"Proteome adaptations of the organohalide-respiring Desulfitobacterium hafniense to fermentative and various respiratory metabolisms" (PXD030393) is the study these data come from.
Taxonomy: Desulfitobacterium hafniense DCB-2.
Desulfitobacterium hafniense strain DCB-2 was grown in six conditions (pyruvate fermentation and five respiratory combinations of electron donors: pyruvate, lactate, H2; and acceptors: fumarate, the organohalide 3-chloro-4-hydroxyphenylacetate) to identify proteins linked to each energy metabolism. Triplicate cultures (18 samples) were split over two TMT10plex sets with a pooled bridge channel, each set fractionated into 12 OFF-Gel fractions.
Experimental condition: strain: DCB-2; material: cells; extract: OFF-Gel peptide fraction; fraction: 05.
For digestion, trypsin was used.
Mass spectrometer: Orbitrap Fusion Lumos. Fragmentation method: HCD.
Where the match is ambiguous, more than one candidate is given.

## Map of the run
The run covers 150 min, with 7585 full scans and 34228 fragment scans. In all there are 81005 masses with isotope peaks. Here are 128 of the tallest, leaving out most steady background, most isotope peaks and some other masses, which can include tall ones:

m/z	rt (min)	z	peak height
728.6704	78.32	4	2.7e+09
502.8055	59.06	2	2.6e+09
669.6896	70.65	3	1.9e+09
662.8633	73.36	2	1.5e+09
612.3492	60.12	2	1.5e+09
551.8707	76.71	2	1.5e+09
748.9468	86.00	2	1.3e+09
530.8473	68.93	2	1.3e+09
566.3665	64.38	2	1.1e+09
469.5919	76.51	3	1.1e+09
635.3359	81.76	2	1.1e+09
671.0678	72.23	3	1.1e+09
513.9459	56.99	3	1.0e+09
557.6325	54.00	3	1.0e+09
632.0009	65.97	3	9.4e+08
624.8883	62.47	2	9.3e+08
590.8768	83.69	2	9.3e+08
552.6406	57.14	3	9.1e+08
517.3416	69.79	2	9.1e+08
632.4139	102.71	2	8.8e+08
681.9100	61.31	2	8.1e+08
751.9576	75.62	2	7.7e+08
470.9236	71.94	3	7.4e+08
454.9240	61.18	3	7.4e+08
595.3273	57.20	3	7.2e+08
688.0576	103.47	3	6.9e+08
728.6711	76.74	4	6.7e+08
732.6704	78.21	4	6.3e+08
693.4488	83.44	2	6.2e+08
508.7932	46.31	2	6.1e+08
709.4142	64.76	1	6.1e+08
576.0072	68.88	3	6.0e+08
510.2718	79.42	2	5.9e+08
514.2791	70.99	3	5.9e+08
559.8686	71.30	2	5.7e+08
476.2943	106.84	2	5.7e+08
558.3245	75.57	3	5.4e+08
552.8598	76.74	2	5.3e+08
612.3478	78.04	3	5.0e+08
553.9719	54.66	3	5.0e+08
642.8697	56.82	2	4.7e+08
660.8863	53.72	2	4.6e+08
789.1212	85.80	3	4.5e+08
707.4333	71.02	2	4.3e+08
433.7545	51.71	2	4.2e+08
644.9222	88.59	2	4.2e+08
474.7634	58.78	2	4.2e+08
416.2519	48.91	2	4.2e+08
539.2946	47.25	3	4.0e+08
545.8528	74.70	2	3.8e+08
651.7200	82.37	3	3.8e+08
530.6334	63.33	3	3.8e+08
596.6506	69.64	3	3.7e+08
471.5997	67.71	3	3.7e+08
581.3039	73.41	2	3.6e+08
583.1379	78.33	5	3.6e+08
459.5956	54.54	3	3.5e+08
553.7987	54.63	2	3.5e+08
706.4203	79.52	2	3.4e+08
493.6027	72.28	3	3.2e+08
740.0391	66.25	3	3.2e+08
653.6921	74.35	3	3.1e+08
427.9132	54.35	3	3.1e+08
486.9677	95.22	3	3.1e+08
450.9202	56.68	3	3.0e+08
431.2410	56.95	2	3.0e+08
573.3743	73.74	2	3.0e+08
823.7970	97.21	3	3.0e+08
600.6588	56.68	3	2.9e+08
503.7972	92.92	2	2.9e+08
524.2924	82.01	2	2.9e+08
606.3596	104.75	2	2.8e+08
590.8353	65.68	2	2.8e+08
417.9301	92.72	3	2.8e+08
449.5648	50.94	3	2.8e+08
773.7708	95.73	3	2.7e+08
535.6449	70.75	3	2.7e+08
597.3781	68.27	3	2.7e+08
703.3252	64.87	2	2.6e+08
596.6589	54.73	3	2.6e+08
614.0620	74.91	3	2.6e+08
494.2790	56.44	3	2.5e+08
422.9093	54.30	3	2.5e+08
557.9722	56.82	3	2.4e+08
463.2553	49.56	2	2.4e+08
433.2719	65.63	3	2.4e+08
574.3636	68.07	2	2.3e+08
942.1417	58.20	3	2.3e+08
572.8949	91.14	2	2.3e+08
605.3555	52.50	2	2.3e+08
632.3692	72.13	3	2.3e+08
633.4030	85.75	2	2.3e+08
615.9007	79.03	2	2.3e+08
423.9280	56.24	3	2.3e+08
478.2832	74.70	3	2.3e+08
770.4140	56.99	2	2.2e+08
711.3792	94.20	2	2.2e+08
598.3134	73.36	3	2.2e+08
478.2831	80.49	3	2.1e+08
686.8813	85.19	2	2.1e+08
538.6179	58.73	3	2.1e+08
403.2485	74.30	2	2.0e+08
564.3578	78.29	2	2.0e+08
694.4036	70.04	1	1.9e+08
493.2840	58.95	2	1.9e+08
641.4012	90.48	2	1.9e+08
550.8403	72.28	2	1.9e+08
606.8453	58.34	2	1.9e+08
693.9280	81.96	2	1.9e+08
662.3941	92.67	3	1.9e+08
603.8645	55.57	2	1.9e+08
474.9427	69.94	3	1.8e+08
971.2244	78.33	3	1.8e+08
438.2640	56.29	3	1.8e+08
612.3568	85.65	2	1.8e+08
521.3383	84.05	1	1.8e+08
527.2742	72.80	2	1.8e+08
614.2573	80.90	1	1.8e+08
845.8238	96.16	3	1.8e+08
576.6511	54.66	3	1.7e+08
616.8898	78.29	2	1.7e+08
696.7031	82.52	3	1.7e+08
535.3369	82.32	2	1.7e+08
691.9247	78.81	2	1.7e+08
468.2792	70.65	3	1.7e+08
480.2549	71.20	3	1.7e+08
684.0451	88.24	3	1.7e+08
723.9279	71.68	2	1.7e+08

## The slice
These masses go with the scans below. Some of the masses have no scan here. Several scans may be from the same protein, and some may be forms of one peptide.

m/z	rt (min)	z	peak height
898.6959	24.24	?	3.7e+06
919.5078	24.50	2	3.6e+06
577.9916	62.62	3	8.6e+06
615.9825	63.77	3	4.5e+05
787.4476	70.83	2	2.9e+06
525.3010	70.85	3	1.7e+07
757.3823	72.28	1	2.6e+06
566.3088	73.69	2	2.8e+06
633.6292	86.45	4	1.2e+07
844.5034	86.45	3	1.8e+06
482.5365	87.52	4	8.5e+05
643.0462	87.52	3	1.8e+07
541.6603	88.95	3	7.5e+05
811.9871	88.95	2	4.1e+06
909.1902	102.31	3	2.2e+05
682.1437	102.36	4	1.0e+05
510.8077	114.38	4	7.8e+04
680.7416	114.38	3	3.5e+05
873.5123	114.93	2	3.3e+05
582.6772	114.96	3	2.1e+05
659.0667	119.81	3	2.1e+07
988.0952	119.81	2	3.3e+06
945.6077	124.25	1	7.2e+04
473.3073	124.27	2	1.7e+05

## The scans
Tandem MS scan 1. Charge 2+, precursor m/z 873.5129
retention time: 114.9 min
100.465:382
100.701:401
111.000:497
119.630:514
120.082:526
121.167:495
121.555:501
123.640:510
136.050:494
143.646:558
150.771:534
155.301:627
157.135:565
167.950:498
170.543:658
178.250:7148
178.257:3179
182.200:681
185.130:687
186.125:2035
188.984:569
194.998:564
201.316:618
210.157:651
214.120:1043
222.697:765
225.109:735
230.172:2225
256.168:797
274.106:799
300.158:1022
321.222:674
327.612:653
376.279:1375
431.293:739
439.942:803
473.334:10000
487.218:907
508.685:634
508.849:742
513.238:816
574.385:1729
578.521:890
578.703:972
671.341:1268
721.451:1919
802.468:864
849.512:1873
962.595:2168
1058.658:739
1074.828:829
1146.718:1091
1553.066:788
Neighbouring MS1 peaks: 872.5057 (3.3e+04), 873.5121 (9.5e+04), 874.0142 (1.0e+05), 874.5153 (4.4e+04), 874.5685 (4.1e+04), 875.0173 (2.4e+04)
Peak identities: 376.279 (y1), 473.334 (y2), 574.385 (y3), 721.451 (y4), 849.512 (y5), 962.595 (y6), 1146.718 (y8), 214.120 (b2), 487.218 (b5), 671.341 (b7), 1058.658 (y7-NH3), 186.125 (a2), 157.135 (internal AL-CO), 185.130 (internal AL), 256.168 (internal ALA), 274.106 (internal SDA), 300.158 (internal DAL), 120.082 (imm. F), 230.172 (whole tag)
Top candidate: NVSDALAILQFTPK[+229.1629]
Assignment confidence: 99%
Source protein: Large ribosomal subunit protein uL22 (rplV, B8G1X1)

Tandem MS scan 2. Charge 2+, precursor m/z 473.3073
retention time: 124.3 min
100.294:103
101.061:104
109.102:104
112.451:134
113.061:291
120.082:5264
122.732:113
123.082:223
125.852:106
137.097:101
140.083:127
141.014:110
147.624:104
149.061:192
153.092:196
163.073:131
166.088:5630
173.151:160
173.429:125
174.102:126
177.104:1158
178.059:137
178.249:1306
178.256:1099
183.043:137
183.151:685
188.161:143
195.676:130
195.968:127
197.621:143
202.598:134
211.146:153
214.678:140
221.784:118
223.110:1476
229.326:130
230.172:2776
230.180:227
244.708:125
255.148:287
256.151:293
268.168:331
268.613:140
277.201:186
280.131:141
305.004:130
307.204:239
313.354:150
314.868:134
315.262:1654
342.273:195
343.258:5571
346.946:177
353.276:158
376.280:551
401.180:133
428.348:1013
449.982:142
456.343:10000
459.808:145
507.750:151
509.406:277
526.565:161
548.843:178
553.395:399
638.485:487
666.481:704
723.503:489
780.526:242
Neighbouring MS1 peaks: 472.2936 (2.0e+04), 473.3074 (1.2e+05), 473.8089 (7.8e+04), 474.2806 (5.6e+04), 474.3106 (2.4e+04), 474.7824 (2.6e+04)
Peak identities: 166.088 (y1), 223.110 (y2), 280.131 (y3), 343.258 (b1), 456.343 (b2), 553.395 (b3), 666.481 (b4), 723.503 (b5), 780.526 (b6), 315.262 (a1), 428.348 (a2), 638.485 (a4), 183.151 (internal IP-CO), 211.146 (internal IP), 268.168 (internal PLG), 120.082 (imm. F), 230.172 (whole tag)
Top candidate: [+229.1629]-LIPLGGF
Assignment confidence: 98%
Source protein: Zinc metalloprotease (Dhaf_3701, B8FR30)

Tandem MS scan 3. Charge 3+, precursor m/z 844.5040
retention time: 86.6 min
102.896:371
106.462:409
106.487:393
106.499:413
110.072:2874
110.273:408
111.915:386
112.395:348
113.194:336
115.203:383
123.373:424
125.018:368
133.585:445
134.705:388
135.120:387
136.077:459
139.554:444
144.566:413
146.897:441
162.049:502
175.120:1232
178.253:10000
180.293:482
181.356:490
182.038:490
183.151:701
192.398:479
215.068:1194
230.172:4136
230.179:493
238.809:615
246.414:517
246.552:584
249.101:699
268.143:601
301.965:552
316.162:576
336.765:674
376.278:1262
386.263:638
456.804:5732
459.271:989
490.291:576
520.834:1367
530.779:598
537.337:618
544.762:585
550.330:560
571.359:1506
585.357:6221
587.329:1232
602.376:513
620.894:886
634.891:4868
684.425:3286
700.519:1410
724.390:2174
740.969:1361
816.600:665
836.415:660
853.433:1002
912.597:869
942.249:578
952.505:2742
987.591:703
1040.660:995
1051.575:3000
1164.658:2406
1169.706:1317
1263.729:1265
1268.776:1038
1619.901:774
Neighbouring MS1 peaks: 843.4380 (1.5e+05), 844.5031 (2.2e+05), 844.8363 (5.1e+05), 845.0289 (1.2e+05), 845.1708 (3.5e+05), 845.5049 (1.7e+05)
Peak identities: 175.120 (y1), 459.271 (y4), 587.329 (y5), 724.390 (y6), 853.433 (y7), 952.505 (y8), 1051.575 (y9), 1164.658 (y10), 1263.729 (y11), 1619.901 (y14), 700.519 (b2), 912.597 (b4), 456.804 (b4(2+)), 1040.660 (b5), 520.834 (b5(2+)), 1169.706 (b6), 585.357 (b6(2+)), 1268.776 (b7), 634.891 (b7(2+)), 684.425 (b8(2+)), 740.969 (b9(2+)), 836.415 (y7-NH3), 110.072 (imm. H), 230.172 (whole tag)
Top candidate: [+229.1629]-IK[+229.1629]PDQEVVLVVEHQGVQR
Assignment confidence: 99%
Source protein: Zinc metalloprotease (Dhaf_3701, B8FR30)

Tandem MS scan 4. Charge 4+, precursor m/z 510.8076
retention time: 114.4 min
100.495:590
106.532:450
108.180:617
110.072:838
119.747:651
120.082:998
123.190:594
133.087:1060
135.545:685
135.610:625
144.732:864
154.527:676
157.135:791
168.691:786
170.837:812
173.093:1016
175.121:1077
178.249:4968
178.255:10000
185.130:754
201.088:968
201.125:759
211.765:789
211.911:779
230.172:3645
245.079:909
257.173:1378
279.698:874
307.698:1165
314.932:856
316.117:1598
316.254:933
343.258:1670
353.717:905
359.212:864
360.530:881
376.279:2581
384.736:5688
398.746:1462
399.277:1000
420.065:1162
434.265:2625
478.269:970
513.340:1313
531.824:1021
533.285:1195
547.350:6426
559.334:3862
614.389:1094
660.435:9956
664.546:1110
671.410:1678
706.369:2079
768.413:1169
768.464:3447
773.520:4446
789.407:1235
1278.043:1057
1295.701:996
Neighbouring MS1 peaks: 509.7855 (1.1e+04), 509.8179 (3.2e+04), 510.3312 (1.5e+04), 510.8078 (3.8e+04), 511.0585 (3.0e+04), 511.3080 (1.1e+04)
Peak identities: 376.279 (y1), 513.340 (y2), 257.173 (y2(2+)), 614.389 (y3), 307.698 (y3(2+)), 671.410 (y4), 768.464 (y5), 384.736 (y5(2+)), 434.265 (b2), 547.350 (b3), 660.435 (b4), 773.520 (b5), 533.285 (y8-H2O(2+)), 157.135 (internal LA-CO), 173.093 (internal AE-CO), 185.130 (internal LA), 201.088 (internal AE), 245.079 (internal ED), 316.117 (internal AED), 110.072 (imm. H), 120.082 (imm. F), 230.172 (whole tag)
Top candidate: [+229.1629]-GFLLILAEDAPGTHK[+229.1629]
Assignment confidence: 99%
Source protein: Ribosomal protein L7Ae/L30e/S12e/Gadd45 (Dhaf_3677, B8FR07)

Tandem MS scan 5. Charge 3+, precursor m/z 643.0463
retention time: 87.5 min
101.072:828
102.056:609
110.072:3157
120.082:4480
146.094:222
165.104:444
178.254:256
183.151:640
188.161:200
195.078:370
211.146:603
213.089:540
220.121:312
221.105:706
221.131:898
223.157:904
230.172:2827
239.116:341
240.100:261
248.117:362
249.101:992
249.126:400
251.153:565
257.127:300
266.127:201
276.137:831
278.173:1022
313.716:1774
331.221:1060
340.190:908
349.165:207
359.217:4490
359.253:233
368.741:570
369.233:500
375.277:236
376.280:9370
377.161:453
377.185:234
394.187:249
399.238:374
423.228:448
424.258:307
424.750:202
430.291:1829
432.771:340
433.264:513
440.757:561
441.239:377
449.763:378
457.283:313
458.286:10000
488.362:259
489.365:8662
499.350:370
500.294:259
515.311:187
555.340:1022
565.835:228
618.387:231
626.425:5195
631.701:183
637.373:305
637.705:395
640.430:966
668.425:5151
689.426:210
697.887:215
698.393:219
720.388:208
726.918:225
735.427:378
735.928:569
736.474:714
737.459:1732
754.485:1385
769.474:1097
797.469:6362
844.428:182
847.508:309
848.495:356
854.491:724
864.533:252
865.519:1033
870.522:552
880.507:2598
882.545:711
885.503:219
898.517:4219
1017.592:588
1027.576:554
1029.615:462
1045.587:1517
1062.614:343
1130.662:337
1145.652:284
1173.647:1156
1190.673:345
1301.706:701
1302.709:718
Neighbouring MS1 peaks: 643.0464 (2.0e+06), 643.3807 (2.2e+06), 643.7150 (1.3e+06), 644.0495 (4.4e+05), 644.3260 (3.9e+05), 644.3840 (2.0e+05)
Peak identities: 376.280 (y1), 489.365 (y2), 626.425 (y3), 313.716 (y3(2+)), 754.485 (y4), 882.545 (y5), 1029.615 (y6), 515.311 (y6(2+)), 1130.662 (y7), 565.835 (y7(2+)), 735.427 (y10(2+)), 359.217 (b1), 458.286 (b2), 555.340 (b3), 668.425 (b4), 797.469 (b5), 898.517 (b6), 1045.587 (b7), 1173.647 (b8), 1301.706 (b9), 359.253 (y1-NH3), 736.474 (y4-H2O), 737.459 (y4-NH3), 369.233 (y4-NH3(2+)), 865.519 (y5-NH3), 433.264 (y5-NH3(2+)), 726.918 (y10-NH3(2+)), 880.507 (b6-H2O), 1027.576 (b7-H2O), 331.221 (a1), 430.291 (a2), 640.430 (a4), 769.474 (a5), 870.522 (a6), 1017.592 (a7), 1145.652 (a8), 637.373 (parent-NH3(3+)), 183.151 (internal PL-CO), 211.146 (internal PL), 221.131 (internal TF-CO), 223.157 (internal HI-CO), 249.126 (internal TF), 251.153 (internal HI), 257.127 (internal QQ), 266.127 (internal QH), 276.137 (internal FQ), 340.190 (internal PLE), 377.185 (internal TFQ), 394.187 (internal QQH), 441.239 (internal PLET), 101.072 (imm. Q), 102.056 (imm. E), 110.072 (imm. H), 120.082 (imm. F), 230.172 (whole tag), 637.705 (parent-NH3(3+) M+1), 735.928 (y10(2+) M+1), 1302.709 (b9 M+1)
Top candidate: [+229.1629]-EVPLETFQQHIK[+229.1629]
Assignment confidence: 99%
Source protein: Lipolytic protein G-D-S-L family (Dhaf_4411, B8FVL4)

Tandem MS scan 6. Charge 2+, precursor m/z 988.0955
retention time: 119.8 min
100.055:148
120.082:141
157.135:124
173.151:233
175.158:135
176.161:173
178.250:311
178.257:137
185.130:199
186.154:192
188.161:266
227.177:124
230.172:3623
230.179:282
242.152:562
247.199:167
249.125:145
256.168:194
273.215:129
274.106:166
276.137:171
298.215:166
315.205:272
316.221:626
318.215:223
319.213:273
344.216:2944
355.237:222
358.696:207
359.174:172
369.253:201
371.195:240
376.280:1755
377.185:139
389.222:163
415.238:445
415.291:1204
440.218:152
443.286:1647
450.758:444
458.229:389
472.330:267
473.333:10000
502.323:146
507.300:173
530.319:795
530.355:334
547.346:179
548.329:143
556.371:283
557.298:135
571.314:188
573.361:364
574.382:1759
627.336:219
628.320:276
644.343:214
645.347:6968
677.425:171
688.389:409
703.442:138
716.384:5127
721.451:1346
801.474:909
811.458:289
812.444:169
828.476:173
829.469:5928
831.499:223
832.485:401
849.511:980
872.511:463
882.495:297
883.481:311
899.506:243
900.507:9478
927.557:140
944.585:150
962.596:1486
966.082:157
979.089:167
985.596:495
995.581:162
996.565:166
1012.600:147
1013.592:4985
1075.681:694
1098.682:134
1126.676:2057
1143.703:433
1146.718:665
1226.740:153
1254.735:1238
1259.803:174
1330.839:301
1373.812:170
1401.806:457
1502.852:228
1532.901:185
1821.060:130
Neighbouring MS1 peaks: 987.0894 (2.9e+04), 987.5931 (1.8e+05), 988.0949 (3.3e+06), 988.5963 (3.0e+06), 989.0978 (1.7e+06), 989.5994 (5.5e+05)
Against scan 1, this peptide measures about 229.17 Da heavier. Recurring here: that scan's y1, y2, y3, y4, y5, y6 and y8. Shifted by that mass: scan 1's b2 to 443.286, b5 to 716.384, b7 to 900.507.
Peak identities: 376.280 (y1), 473.333 (y2), 574.382 (y3), 721.451 (y4), 849.511 (y5), 962.596 (y6), 1075.681 (y7), 1146.718 (y8), 1259.803 (y9), 1330.839 (y10), 1532.901 (y12), 344.216 (b1), 443.286 (b2), 530.319 (b3), 645.347 (b4), 716.384 (b5), 829.469 (b6), 900.507 (b7), 1013.592 (b8), 1126.676 (b9), 1254.735 (b10), 1401.806 (b11), 1502.852 (b12), 556.371 (y3-H2O), 703.442 (y4-H2O), 831.499 (y5-H2O), 832.485 (y5-NH3), 944.585 (y6-H2O), 627.336 (b4-H2O), 628.320 (b4-NH3), 811.458 (b6-H2O), 812.444 (b6-NH3), 882.495 (b7-H2O), 883.481 (b7-NH3), 995.581 (b8-H2O), 996.565 (b8-NH3), 316.221 (a1), 415.291 (a2), 502.323 (a3), 688.389 (a5), 801.474 (a6), 872.511 (a7), 985.596 (a8), 1098.682 (a9), 1226.740 (a10), 1373.812 (a11), 979.089 (parent-H2O(2+)), 157.135 (internal AL-CO), 185.130 (internal AL), 227.177 (internal IL), 242.152 (internal LQ), 249.125 (internal FT), 256.168 (internal ALA), 274.106 (internal SDA), 276.137 (internal QF), 298.215 (internal LAI), 355.237 (internal ILQ), 359.174 (internal QFT-H2O), 369.253 (internal ALAI), 371.195 (internal DALA), 377.185 (internal QFT), 389.222 (internal LQF), 120.082 (imm. F), 230.172 (whole tag)
Top candidate: [+229.1629]-NVSDALAILQFTPK[+229.1629]
Assignment confidence: 99%
Source protein: Large ribosomal subunit protein uL22 (rplV, B8G1X1)

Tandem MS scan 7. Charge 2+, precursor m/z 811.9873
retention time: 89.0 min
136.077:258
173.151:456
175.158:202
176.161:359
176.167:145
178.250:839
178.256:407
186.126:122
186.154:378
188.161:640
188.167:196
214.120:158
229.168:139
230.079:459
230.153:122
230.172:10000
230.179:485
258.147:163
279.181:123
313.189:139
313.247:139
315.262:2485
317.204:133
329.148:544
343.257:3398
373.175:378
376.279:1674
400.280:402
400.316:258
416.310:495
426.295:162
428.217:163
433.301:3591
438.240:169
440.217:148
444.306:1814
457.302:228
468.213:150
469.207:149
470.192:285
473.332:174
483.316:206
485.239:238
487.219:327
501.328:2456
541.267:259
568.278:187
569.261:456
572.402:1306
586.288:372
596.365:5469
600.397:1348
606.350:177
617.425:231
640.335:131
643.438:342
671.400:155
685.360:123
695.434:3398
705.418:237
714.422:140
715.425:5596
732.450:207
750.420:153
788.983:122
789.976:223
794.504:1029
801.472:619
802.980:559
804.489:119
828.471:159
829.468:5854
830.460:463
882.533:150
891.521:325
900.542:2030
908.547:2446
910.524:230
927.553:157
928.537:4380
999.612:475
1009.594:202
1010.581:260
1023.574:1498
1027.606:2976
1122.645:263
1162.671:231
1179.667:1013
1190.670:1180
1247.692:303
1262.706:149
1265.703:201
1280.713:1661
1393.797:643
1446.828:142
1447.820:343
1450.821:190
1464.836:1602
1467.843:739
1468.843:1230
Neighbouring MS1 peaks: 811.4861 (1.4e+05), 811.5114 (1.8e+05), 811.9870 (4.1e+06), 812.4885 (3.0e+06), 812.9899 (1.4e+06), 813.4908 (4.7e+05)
Peak identities: 376.279 (y1), 433.301 (y2), 596.365 (y3), 695.434 (y4), 794.504 (y5), 908.547 (y6), 1023.574 (y7), 1122.645 (y8), 1179.667 (y9), 1280.713 (y10), 343.257 (b1), 444.306 (b2), 501.328 (b3), 600.397 (b4), 715.425 (b5), 829.468 (b6), 928.537 (b7), 1027.606 (b8), 1190.670 (b9), 1247.692 (b10), 891.521 (y6-NH3), 1262.706 (y10-H2O), 426.295 (b2-H2O), 483.316 (b3-H2O), 910.524 (b7-H2O), 1009.594 (b8-H2O), 1010.581 (b8-NH3), 315.262 (a1), 416.310 (a2), 473.332 (a3), 572.402 (a4), 801.472 (a6), 900.542 (a7), 999.612 (a8), 1162.671 (a9), 802.980 (parent-H2O(2+)), 186.126 (internal NV-CO), 214.120 (internal NV), 230.079 (internal DN), 258.147 (internal TGV), 313.189 (internal NVV), 329.148 (internal VDN), 373.175 (internal TGVD), 428.217 (internal VDNV), 136.077 (imm. Y), 230.172 (whole tag)
Top candidate: [+229.1629]-LTGVDNVVYGK[+229.1629]
Assignment confidence: 99%
Source protein: Cell division protein FtsX (Dhaf_4741, B8FYY4)

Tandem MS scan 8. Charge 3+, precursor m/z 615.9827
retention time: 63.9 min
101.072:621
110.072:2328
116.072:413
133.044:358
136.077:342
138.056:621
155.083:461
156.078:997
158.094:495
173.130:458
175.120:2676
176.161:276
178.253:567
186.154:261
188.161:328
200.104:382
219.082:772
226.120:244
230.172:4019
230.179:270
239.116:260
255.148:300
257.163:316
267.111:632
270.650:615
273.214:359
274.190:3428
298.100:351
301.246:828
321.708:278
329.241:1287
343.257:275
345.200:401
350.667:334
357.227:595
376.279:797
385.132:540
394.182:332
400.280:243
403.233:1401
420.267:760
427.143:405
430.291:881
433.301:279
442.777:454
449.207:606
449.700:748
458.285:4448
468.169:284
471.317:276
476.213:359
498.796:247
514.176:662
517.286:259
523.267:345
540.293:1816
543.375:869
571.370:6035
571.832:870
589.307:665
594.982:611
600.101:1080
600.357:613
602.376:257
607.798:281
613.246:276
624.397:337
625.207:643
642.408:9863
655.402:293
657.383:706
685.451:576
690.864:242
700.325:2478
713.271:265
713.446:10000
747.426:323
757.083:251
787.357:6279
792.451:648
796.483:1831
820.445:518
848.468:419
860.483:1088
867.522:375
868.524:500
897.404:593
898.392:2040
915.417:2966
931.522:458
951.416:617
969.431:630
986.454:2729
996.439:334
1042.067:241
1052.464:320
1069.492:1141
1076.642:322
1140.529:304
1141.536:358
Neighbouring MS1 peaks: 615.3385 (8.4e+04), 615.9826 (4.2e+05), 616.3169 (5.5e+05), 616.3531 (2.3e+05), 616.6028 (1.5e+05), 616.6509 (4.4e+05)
Peak identities: 175.120 (y1), 274.190 (y2), 403.233 (y3), 540.293 (y4), 270.650 (y4(2+)), 700.325 (y5), 350.667 (y5(2+)), 787.357 (y6), 394.182 (y6(2+)), 915.417 (y7), 986.454 (y8), 329.241 (b1), 458.285 (b2), 571.370 (b3), 642.408 (b4), 713.446 (b5), 860.483 (b6), 931.522 (b7), 158.094 (y1-NH3), 257.163 (y2-NH3), 523.267 (y4-NH3), 897.404 (y7-H2O), 898.392 (y7-NH3), 449.207 (y7-H2O(2+)), 449.700 (y7-NH3(2+)), 969.431 (y8-NH3), 1069.492 (y9-CH4SO), 1140.529 (y10-CH4SO), 624.397 (b4-H2O), 796.483 (b6-CH4SO), 867.522 (b7-CH4SO), 301.246 (a1), 430.291 (a2), 543.375 (a3), 685.451 (a5), 200.104 (internal AQ), 219.082 (internal AM[+15.9949]), 239.116 (internal HE-CO), 267.111 (internal HE), 298.100 (internal C[+57.0215]H), 385.132 (internal SC[+57.0215]H), 427.143 (internal C[+57.0215]HE), 514.176 (internal SC[+57.0215]HE), 101.072 (imm. Q), 110.072 (imm. H), 133.044 (imm. C(cam)), 230.172 (whole tag), 1141.536 (y10-CH4SO M+1)
Top candidate: [+229.1629]-VQ[+0.9840]LAAM[+15.9949]AQSC[+57.0215]HEVR
Assignment confidence: 99%
Source protein: Adenosylhomocysteinase (ahcY, B8G010)

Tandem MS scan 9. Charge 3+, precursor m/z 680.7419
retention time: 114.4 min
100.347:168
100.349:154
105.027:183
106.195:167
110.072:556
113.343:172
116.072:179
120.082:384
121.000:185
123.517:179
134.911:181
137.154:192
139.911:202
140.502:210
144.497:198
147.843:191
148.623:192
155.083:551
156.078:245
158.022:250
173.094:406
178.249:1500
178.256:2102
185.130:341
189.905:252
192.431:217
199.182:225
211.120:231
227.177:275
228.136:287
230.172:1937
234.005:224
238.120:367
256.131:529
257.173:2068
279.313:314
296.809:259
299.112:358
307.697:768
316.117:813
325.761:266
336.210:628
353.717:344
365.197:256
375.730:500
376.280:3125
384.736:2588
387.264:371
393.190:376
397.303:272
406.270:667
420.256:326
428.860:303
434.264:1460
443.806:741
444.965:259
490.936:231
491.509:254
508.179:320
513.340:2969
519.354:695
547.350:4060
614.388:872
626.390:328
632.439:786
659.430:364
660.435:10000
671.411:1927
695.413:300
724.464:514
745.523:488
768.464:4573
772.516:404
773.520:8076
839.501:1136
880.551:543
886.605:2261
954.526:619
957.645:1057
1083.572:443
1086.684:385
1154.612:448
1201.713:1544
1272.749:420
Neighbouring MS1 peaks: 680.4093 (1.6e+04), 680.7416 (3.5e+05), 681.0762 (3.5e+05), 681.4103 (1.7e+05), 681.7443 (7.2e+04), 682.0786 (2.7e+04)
The same neutral mass as scan 4, at another charge and at about the same time. Shared peaks include scan 4's y1, y2, y2(2+), y3, y3(2+), y4, y5 and y5(2+).
Peak identities: 376.280 (y1), 513.340 (y2), 257.173 (y2(2+)), 614.388 (y3), 307.697 (y3(2+)), 671.411 (y4), 336.210 (y4(2+)), 768.464 (y5), 384.736 (y5(2+)), 839.501 (y6), 420.256 (y6(2+)), 954.526 (y7), 1083.572 (y8), 1154.612 (y9), 434.264 (b2), 547.350 (b3), 660.435 (b4), 773.520 (b5), 886.605 (b6), 957.645 (b7), 1086.684 (b8), 1201.713 (b9), 1272.749 (b10), 375.730 (y5-H2O(2+)), 406.270 (a2), 519.354 (a3), 632.439 (a4), 745.523 (a5), 155.083 (internal PG), 185.130 (internal LA), 199.182 (internal LL-CO), 227.177 (internal LL), 238.120 (internal PGT-H2O), 256.131 (internal PGT), 316.117 (internal AED), 393.190 (internal PGTH), 110.072 (imm. H), 120.082 (imm. F), 230.172 (whole tag)
Top candidate: [+229.1629]-GFLLILAEDAPGTHK[+229.1629]
Assignment confidence: 99%
Source protein: Ribosomal protein L7Ae/L30e/S12e/Gadd45 (Dhaf_3677, B8FR07)

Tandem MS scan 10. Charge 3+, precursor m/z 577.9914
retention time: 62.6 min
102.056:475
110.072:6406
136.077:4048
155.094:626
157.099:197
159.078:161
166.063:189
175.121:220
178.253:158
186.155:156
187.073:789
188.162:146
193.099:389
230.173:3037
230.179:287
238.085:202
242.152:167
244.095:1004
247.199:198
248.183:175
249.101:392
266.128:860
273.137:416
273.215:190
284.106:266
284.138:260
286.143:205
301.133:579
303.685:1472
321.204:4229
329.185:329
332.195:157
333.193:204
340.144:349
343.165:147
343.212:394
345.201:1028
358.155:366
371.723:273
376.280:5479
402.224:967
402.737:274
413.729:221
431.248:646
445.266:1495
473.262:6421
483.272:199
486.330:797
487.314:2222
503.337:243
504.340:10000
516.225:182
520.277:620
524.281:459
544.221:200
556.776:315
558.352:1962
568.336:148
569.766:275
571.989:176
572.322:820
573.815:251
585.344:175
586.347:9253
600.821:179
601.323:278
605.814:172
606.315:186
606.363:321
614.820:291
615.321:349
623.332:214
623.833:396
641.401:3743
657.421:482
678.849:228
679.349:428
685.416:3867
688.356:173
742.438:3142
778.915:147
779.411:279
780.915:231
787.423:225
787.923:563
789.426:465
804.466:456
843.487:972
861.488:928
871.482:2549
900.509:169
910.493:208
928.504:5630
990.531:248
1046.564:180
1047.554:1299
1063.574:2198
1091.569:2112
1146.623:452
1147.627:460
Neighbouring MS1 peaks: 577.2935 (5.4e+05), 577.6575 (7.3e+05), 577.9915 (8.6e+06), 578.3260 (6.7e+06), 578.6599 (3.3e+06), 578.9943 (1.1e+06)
Peak identities: 376.280 (y1), 504.340 (y2), 641.401 (y3), 321.204 (y3(2+)), 804.466 (y4), 402.737 (y4(2+)), 861.488 (y5), 431.248 (y5(2+)), 990.531 (y6), 1047.554 (y7), 524.281 (y7(2+)), 1146.623 (y8), 573.815 (y8(2+)), 345.201 (b1), 402.224 (b2), 473.262 (b3), 586.347 (b4), 685.416 (b5), 742.438 (b6), 871.482 (b7), 928.504 (b8), 1091.569 (b9), 614.820 (b10(2+)), 678.849 (b11(2+)), 486.330 (y2-H2O), 487.314 (y2-NH3), 568.336 (b4-H2O), 910.493 (b8-H2O), 605.814 (b10-H2O(2+)), 445.266 (a3), 558.352 (a4), 657.421 (a5), 843.487 (a7), 900.509 (a8), 1063.574 (a9), 571.989 (parent-H2O(3+)), 572.322 (parent-NH3(3+)), 157.099 (internal VG), 159.078 (internal GE-CO), 187.073 (internal GE), 242.152 (internal GAI), 244.095 (internal GEG), 266.128 (internal HQ), 273.137 (internal YH-CO), 286.143 (internal VGE), 301.133 (internal YH), 343.165 (internal VGEG), 358.155 (internal GYH), 102.056 (imm. E), 110.072 (imm. H), 136.077 (imm. Y), 230.173 (whole tag), 606.315 (b10-H2O(2+) M+1), 615.321 (b10(2+) M+1), 1147.627 (y8 M+1)
Top candidate: [+229.1629]-DGAIVGEGYHQK[+229.1629]
Assignment confidence: 99%
Source protein: Riboflavin biosynthesis protein RibD (Dhaf_2808, B8FXB3)

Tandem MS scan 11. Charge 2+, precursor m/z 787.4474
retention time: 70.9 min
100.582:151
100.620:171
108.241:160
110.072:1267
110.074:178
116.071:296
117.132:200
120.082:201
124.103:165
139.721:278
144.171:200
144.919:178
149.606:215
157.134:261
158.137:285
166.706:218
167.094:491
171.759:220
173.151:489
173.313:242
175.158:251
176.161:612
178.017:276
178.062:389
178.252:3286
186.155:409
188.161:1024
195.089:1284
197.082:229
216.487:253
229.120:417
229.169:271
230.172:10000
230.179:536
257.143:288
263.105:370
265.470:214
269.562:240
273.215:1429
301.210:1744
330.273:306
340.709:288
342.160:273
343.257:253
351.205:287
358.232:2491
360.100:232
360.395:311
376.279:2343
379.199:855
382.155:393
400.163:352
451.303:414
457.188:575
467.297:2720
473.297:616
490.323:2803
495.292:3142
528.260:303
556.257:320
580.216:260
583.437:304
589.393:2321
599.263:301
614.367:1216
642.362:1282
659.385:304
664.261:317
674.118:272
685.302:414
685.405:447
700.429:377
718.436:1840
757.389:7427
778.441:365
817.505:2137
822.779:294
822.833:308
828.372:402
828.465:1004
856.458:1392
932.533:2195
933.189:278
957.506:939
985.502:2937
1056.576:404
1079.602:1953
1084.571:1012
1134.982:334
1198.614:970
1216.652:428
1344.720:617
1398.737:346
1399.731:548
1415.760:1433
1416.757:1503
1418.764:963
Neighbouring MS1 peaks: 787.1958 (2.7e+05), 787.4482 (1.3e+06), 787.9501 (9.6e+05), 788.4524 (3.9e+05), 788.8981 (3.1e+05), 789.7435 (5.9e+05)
Peak identities: 376.279 (y1), 490.323 (y2), 589.393 (y3), 718.436 (y4), 817.505 (y5), 932.533 (y6), 1079.602 (y7), 1216.652 (y8), 301.210 (b1), 358.232 (b2), 495.292 (b3), 642.362 (b4), 757.389 (b5), 379.199 (b5(2+)), 856.458 (b6), 985.502 (b7), 1084.571 (b8), 1198.614 (b9), 473.297 (y2-NH3), 700.429 (y4-H2O), 273.215 (a1), 467.297 (a3), 614.367 (a4), 828.465 (a6), 957.506 (a7), 1056.576 (a8), 778.441 (parent-H2O(2+)), 167.094 (internal GH-CO), 195.089 (internal GH), 229.120 (internal VE), 263.105 (internal FD), 342.160 (internal GHF), 400.163 (internal HFD), 457.188 (internal GHFD), 110.072 (imm. H), 120.082 (imm. F), 230.172 (whole tag)
Top candidate: [+229.1629]-AGHFDVEVNK[+229.1629]
Assignment confidence: 99%
Source protein: Adenosylhomocysteinase (ahcY, B8G010)

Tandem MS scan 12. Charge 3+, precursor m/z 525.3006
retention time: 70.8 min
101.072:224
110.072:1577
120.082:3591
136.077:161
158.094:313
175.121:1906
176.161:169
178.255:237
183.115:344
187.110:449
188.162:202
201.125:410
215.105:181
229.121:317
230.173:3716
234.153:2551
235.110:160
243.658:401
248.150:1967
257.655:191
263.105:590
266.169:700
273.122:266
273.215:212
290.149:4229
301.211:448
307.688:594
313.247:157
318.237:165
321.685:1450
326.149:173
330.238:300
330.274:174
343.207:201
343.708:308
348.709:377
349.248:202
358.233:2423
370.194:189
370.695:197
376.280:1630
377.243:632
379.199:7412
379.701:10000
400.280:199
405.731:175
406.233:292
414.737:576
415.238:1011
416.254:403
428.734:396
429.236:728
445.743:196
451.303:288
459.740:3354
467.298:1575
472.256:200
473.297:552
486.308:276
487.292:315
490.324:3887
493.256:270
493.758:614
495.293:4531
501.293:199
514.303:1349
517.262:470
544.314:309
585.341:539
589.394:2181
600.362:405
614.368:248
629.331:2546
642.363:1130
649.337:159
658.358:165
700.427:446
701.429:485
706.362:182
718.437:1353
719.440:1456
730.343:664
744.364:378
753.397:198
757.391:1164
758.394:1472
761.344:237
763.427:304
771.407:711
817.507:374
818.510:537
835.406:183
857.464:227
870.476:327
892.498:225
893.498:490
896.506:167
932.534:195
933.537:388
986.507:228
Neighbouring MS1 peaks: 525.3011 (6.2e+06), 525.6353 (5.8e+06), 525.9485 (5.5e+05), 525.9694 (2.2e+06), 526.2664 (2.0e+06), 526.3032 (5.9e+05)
The same neutral mass as scan 11, at another charge and at about the same time. The peaks in common include scan 11's b5, b5(2+), y1, y2, y3, y4, y5 and y6.
Peak identities: 376.280 (y1), 490.324 (y2), 589.394 (y3), 718.437 (y4), 817.507 (y5), 932.534 (y6), 301.211 (b1), 358.233 (b2), 495.293 (b3), 248.150 (b3(2+)), 642.363 (b4), 321.685 (b4(2+)), 757.391 (b5), 379.199 (b5(2+)), 428.734 (b6(2+)), 493.256 (b7(2+)), 473.297 (y2-NH3), 700.427 (y4-H2O), 370.194 (b5-H2O(2+)), 273.215 (a1), 330.238 (a2), 467.298 (a3), 614.368 (a4), 187.110 (internal DV-CO), 201.125 (internal VE-CO), 215.105 (internal DV), 229.121 (internal VE), 235.110 (internal FD-CO), 263.105 (internal FD), 110.072 (imm. H), 120.082 (imm. F), 230.173 (whole tag)
Top candidate: [+229.1629]-AGHFDVEVNK[+229.1629]
Assignment confidence: 99%
Source protein: Adenosylhomocysteinase (ahcY, B8G010)

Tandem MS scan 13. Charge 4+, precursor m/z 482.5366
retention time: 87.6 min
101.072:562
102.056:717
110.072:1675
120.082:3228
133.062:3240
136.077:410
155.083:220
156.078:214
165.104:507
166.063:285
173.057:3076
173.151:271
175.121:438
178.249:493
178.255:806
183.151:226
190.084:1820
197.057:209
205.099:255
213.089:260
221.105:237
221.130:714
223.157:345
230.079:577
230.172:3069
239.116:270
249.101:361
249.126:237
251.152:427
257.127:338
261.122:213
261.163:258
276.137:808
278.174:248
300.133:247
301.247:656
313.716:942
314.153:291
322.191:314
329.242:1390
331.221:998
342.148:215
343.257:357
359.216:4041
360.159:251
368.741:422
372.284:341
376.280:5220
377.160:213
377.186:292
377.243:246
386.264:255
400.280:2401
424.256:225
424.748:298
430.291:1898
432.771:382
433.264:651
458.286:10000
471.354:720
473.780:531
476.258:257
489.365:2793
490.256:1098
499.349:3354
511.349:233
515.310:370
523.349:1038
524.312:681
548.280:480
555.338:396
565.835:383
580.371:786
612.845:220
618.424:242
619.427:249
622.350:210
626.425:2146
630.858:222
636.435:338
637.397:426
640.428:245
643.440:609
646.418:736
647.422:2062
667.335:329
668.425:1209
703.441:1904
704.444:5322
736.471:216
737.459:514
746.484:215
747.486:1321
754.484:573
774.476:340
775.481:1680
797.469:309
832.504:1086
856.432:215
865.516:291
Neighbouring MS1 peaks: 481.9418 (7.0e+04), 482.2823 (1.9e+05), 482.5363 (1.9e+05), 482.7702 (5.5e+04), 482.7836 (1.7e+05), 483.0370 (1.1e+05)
Same neutral mass as scan 5, in a different charge state and at about the same time. Shared peaks include that scan's b5, y1, y2, y3, y3(2+), y4, y6(2+) and y7(2+).
Peak identities: 376.280 (y1), 489.365 (y2), 626.425 (y3), 313.716 (y3(2+)), 754.484 (y4), 515.310 (y6(2+)), 565.835 (y7(2+)), 359.216 (b1), 458.286 (b2), 555.338 (b3), 668.425 (b4), 797.469 (b5), 471.354 (y2-H2O), 736.471 (y4-H2O), 737.459 (y4-NH3), 865.516 (y5-NH3), 433.264 (y5-NH3(2+)), 331.221 (a1), 430.291 (a2), 640.428 (a4), 377.186 (internal TFQ), 101.072 (imm. Q), 102.056 (imm. E), 110.072 (imm. H), 120.082 (imm. F), 230.172 (whole tag)
Top candidate: [+229.1629]-EVPLETFQQHIK[+229.1629]
Assignment confidence: 99%
Source protein: Lipolytic protein G-D-S-L family (Dhaf_4411, B8FVL4)

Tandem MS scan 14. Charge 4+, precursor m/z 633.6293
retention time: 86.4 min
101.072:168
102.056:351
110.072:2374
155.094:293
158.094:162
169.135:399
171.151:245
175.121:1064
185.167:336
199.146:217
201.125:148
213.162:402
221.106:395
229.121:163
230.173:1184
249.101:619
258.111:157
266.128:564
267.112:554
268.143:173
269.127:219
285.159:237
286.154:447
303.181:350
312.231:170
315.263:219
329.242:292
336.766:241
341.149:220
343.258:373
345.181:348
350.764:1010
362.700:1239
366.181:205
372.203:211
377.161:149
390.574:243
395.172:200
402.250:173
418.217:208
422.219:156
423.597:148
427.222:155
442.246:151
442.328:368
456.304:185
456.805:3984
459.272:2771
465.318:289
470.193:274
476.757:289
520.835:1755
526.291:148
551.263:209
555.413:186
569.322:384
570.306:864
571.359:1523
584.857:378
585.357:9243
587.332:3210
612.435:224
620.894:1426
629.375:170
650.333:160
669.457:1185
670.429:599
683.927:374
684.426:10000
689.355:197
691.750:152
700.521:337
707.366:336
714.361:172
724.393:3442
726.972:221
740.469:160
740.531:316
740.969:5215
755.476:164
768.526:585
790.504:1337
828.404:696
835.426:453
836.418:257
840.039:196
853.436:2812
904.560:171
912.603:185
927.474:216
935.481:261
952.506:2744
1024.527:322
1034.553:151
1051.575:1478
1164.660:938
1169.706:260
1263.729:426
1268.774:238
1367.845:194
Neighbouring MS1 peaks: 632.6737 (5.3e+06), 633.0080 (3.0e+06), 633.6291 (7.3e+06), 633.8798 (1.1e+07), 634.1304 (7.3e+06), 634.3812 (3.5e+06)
Same neutral mass as scan 3, in a different charge state and at about the same time. Recurring here: that scan's y4, y5, y6, y7, y8, y9, y10 and y11.
Peak identities: 175.121 (y1), 303.181 (y2), 402.250 (y3), 459.272 (y4), 587.332 (y5), 724.393 (y6), 362.700 (y6(2+)), 853.436 (y7), 427.222 (y7(2+)), 952.506 (y8), 476.757 (y8(2+)), 1051.575 (y9), 526.291 (y9(2+)), 1164.660 (y10), 1263.729 (y11), 343.258 (b1), 700.521 (b2), 350.764 (b2(2+)), 912.603 (b4), 456.805 (b4(2+)), 520.835 (b5(2+)), 1169.706 (b6), 585.357 (b6(2+)), 1268.774 (b7), 1367.845 (b8), 684.426 (b8(2+)), 740.969 (b9(2+)), 790.504 (b10(2+)), 840.039 (b11(2+)), 904.560 (b12(2+)), 691.750 (b14(3+)), 158.094 (y1-NH3), 286.154 (y2-NH3), 442.246 (y4-NH3), 570.306 (y5-NH3), 707.366 (y6-NH3), 835.426 (y7-H2O), 836.418 (y7-NH3), 418.217 (y7-H2O(2+)), 935.481 (y8-NH3), 1034.553 (y9-NH3), 315.263 (a1), 629.375 (parent-NH3(4+)), 171.151 (internal VV-CO), 185.167 (internal VL-CO), 199.146 (internal VV), 201.125 (internal EV-CO), 213.162 (internal VL), 229.121 (internal EV), 249.101 (internal EH-H2O), 258.111 (internal QE), 266.128 (internal HQ), 267.112 (internal EH), 285.159 (internal QGV), 312.231 (internal VVL), 341.149 (internal PDQ), 366.181 (internal VEH), 377.161 (internal EHQ-H2O), 395.172 (internal EHQ), 422.219 (internal HQGV), 470.193 (internal PDQE), 101.072 (imm. Q), 102.056 (imm. E), 110.072 (imm. H), 230.173 (whole tag)
Top candidate: [+229.1629]-IK[+229.1629]PDQEVVLVVEHQGVQR
Assignment confidence: 99%
Source protein: Zinc metalloprotease (Dhaf_3701, B8FR30)

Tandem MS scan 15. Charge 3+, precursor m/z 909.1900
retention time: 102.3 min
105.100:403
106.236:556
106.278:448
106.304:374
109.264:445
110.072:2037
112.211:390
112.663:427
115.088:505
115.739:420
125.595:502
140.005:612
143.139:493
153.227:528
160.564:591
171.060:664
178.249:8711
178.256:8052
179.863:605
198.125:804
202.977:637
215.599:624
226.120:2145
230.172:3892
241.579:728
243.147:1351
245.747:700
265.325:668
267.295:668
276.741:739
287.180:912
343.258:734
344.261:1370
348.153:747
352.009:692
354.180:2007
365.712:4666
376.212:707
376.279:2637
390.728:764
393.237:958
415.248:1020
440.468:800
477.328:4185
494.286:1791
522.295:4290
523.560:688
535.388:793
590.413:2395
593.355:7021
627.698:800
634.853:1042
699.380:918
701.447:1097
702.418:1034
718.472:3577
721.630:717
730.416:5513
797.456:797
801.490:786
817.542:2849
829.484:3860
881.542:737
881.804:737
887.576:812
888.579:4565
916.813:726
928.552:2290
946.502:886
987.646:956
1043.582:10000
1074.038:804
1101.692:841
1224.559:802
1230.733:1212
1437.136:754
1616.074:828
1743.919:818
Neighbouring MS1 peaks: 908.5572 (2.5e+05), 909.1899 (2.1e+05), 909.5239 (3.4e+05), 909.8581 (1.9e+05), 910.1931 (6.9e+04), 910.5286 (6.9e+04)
Peak identities: 376.279 (y1), 477.328 (y2), 590.413 (y3), 718.472 (y4), 817.542 (y5), 888.579 (y6), 987.646 (y7), 1101.692 (y8), 1230.733 (y9), 393.237 (b1), 494.286 (b2), 593.355 (b3), 730.416 (b4), 365.712 (b4(2+)), 829.484 (b5), 415.248 (b5(2+)), 928.552 (b6), 1043.582 (b7), 522.295 (b7(2+)), 634.853 (b9(2+)), 701.447 (y4-NH3), 946.502 (b15-NH3(2+)), 702.418 (a4), 801.490 (a5), 198.125 (internal PQ-CO), 226.120 (internal PQ), 354.180 (internal PQQ), 110.072 (imm. H), 230.172 (whole tag)
Top candidate: [+229.1629]-YTVHVVDPQQVENVAVQITK[+229.1629]
Assignment confidence: 99%
Source protein: Cell division protein FtsX (Dhaf_4741, B8FYY4)

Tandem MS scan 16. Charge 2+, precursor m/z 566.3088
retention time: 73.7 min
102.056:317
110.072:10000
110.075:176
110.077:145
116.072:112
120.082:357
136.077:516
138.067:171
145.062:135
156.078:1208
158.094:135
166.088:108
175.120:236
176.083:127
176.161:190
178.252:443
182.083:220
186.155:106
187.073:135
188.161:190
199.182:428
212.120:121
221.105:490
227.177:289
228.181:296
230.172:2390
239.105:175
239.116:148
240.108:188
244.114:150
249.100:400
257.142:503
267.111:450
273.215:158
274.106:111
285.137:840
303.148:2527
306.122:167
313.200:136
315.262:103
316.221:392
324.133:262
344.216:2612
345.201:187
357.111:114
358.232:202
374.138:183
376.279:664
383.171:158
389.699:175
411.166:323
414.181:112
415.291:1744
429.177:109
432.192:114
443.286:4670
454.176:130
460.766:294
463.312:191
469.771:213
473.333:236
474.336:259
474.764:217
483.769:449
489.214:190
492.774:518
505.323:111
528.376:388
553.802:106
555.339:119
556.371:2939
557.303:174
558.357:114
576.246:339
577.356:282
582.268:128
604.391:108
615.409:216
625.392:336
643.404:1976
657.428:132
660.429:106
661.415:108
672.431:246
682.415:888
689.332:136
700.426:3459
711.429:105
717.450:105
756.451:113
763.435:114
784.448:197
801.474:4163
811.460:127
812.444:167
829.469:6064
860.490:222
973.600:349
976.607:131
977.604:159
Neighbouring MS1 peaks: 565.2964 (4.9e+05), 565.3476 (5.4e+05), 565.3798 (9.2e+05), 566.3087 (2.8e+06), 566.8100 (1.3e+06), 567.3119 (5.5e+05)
Peak identities: 166.088 (y1), 303.148 (y2), 432.192 (y3), 489.214 (y4), 576.246 (y5), 689.332 (y6), 344.216 (b1), 443.286 (b2), 556.371 (b3), 643.404 (b4), 700.426 (b5), 829.469 (b6), 483.769 (b7(2+)), 285.137 (y2-H2O), 414.181 (y3-H2O), 625.392 (b4-H2O), 682.415 (b5-H2O), 811.460 (b6-H2O), 812.444 (b6-NH3), 474.764 (b7-H2O(2+)), 316.221 (a1), 415.291 (a2), 528.376 (a3), 615.409 (a4), 672.431 (a5), 801.474 (a6), 557.303 (parent-H2O(2+)), 145.062 (internal SG), 187.073 (internal GE), 239.116 (internal EH-CO), 249.100 (internal EH-H2O), 267.111 (internal EH), 274.106 (internal SGE), 306.122 (internal GEH-H2O), 324.133 (internal GEH), 411.166 (internal SGEH), 102.056 (imm. E), 110.072 (imm. H), 120.082 (imm. F), 230.172 (whole tag)
Top candidate: [+229.1629]-NVISGEHF
Assignment confidence: 99%
Source protein: Adenosylhomocysteinase (ahcY, B8G010)

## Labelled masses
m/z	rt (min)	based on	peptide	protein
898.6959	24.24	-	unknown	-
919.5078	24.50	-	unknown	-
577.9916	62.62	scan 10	[+229.1629]-DGAIVGEGYHQK[+229.1629]	Riboflavin biosynthesis protein RibD (B8FXB3)
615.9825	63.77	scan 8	[+229.1629]-VQ[+0.9840]LAAM[+15.9949]AQSC[+57.0215]HEVR	ahcY
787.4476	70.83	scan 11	[+229.1629]-AGHFDVEVNK[+229.1629]	ahcY
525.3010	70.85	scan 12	[+229.1629]-AGHFDVEVNK[+229.1629]	ahcY
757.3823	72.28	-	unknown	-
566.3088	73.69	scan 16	[+229.1629]-NVISGEHF	ahcY
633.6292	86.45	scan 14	[+229.1629]-IK[+229.1629]PDQEVVLVVEHQGVQR	Zinc metalloprotease (B8FR30)
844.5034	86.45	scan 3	[+229.1629]-IK[+229.1629]PDQEVVLVVEHQGVQR	Zinc metalloprotease (B8FR30)
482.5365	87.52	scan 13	[+229.1629]-EVPLETFQQHIK[+229.1629]	Lipolytic protein G-D-S-L family (B8FVL4)
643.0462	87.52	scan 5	[+229.1629]-EVPLETFQQHIK[+229.1629]	Lipolytic protein G-D-S-L family (B8FVL4)
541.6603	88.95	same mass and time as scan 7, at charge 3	[+229.1629]-LTGVDNVVYGK[+229.1629]	Cell division protein FtsX (B8FYY4)
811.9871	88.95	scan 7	[+229.1629]-LTGVDNVVYGK[+229.1629]	Cell division protein FtsX (B8FYY4)
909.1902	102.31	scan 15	[+229.1629]-YTVHVVDPQQVENVAVQITK[+229.1629]	Cell division protein FtsX (B8FYY4)
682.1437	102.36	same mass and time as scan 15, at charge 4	[+229.1629]-YTVHVVDPQQVENVAVQITK[+229.1629]	Cell division protein FtsX (B8FYY4)
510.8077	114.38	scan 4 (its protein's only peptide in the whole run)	[+229.1629]-GFLLILAEDAPGTHK[+229.1629]	Ribosomal protein L7Ae/L30e/S12e/Gadd45 (B8FR07) (rests on one peptide)
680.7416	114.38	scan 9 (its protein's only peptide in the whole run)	[+229.1629]-GFLLILAEDAPGTHK[+229.1629]	Ribosomal protein L7Ae/L30e/S12e/Gadd45 (B8FR07) (rests on one peptide)
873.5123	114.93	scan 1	NVSDALAILQFTPK[+229.1629]	rplV
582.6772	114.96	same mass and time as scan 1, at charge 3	NVSDALAILQFTPK[+229.1629]	rplV
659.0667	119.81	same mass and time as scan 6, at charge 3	[+229.1629]-NVSDALAILQFTPK[+229.1629]	rplV
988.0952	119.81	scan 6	[+229.1629]-NVSDALAILQFTPK[+229.1629]	rplV
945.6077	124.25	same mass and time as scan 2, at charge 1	[+229.1629]-LIPLGGF	Zinc metalloprotease (B8FR30)
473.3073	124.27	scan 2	[+229.1629]-LIPLGGF	Zinc metalloprotease (B8FR30)

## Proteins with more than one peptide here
- Scans 2, 3 and 14: 2 peptides of Zinc metalloprotease (Dhaf_3701, B8FR30). These scans cover residues 58-64 and 176-193 of its 354 residues.
- Scans 7 and 15: 2 peptides of Cell division protein FtsX (Dhaf_4741, B8FYY4). These scans cover residues 125-155 of its 294 residues.
- Scans 8, 11, 12 and 16: 3 peptides of Adenosylhomocysteinase (ahcY, B8G010). These scans cover residues 285-292 and 304-327 of its 428 residues.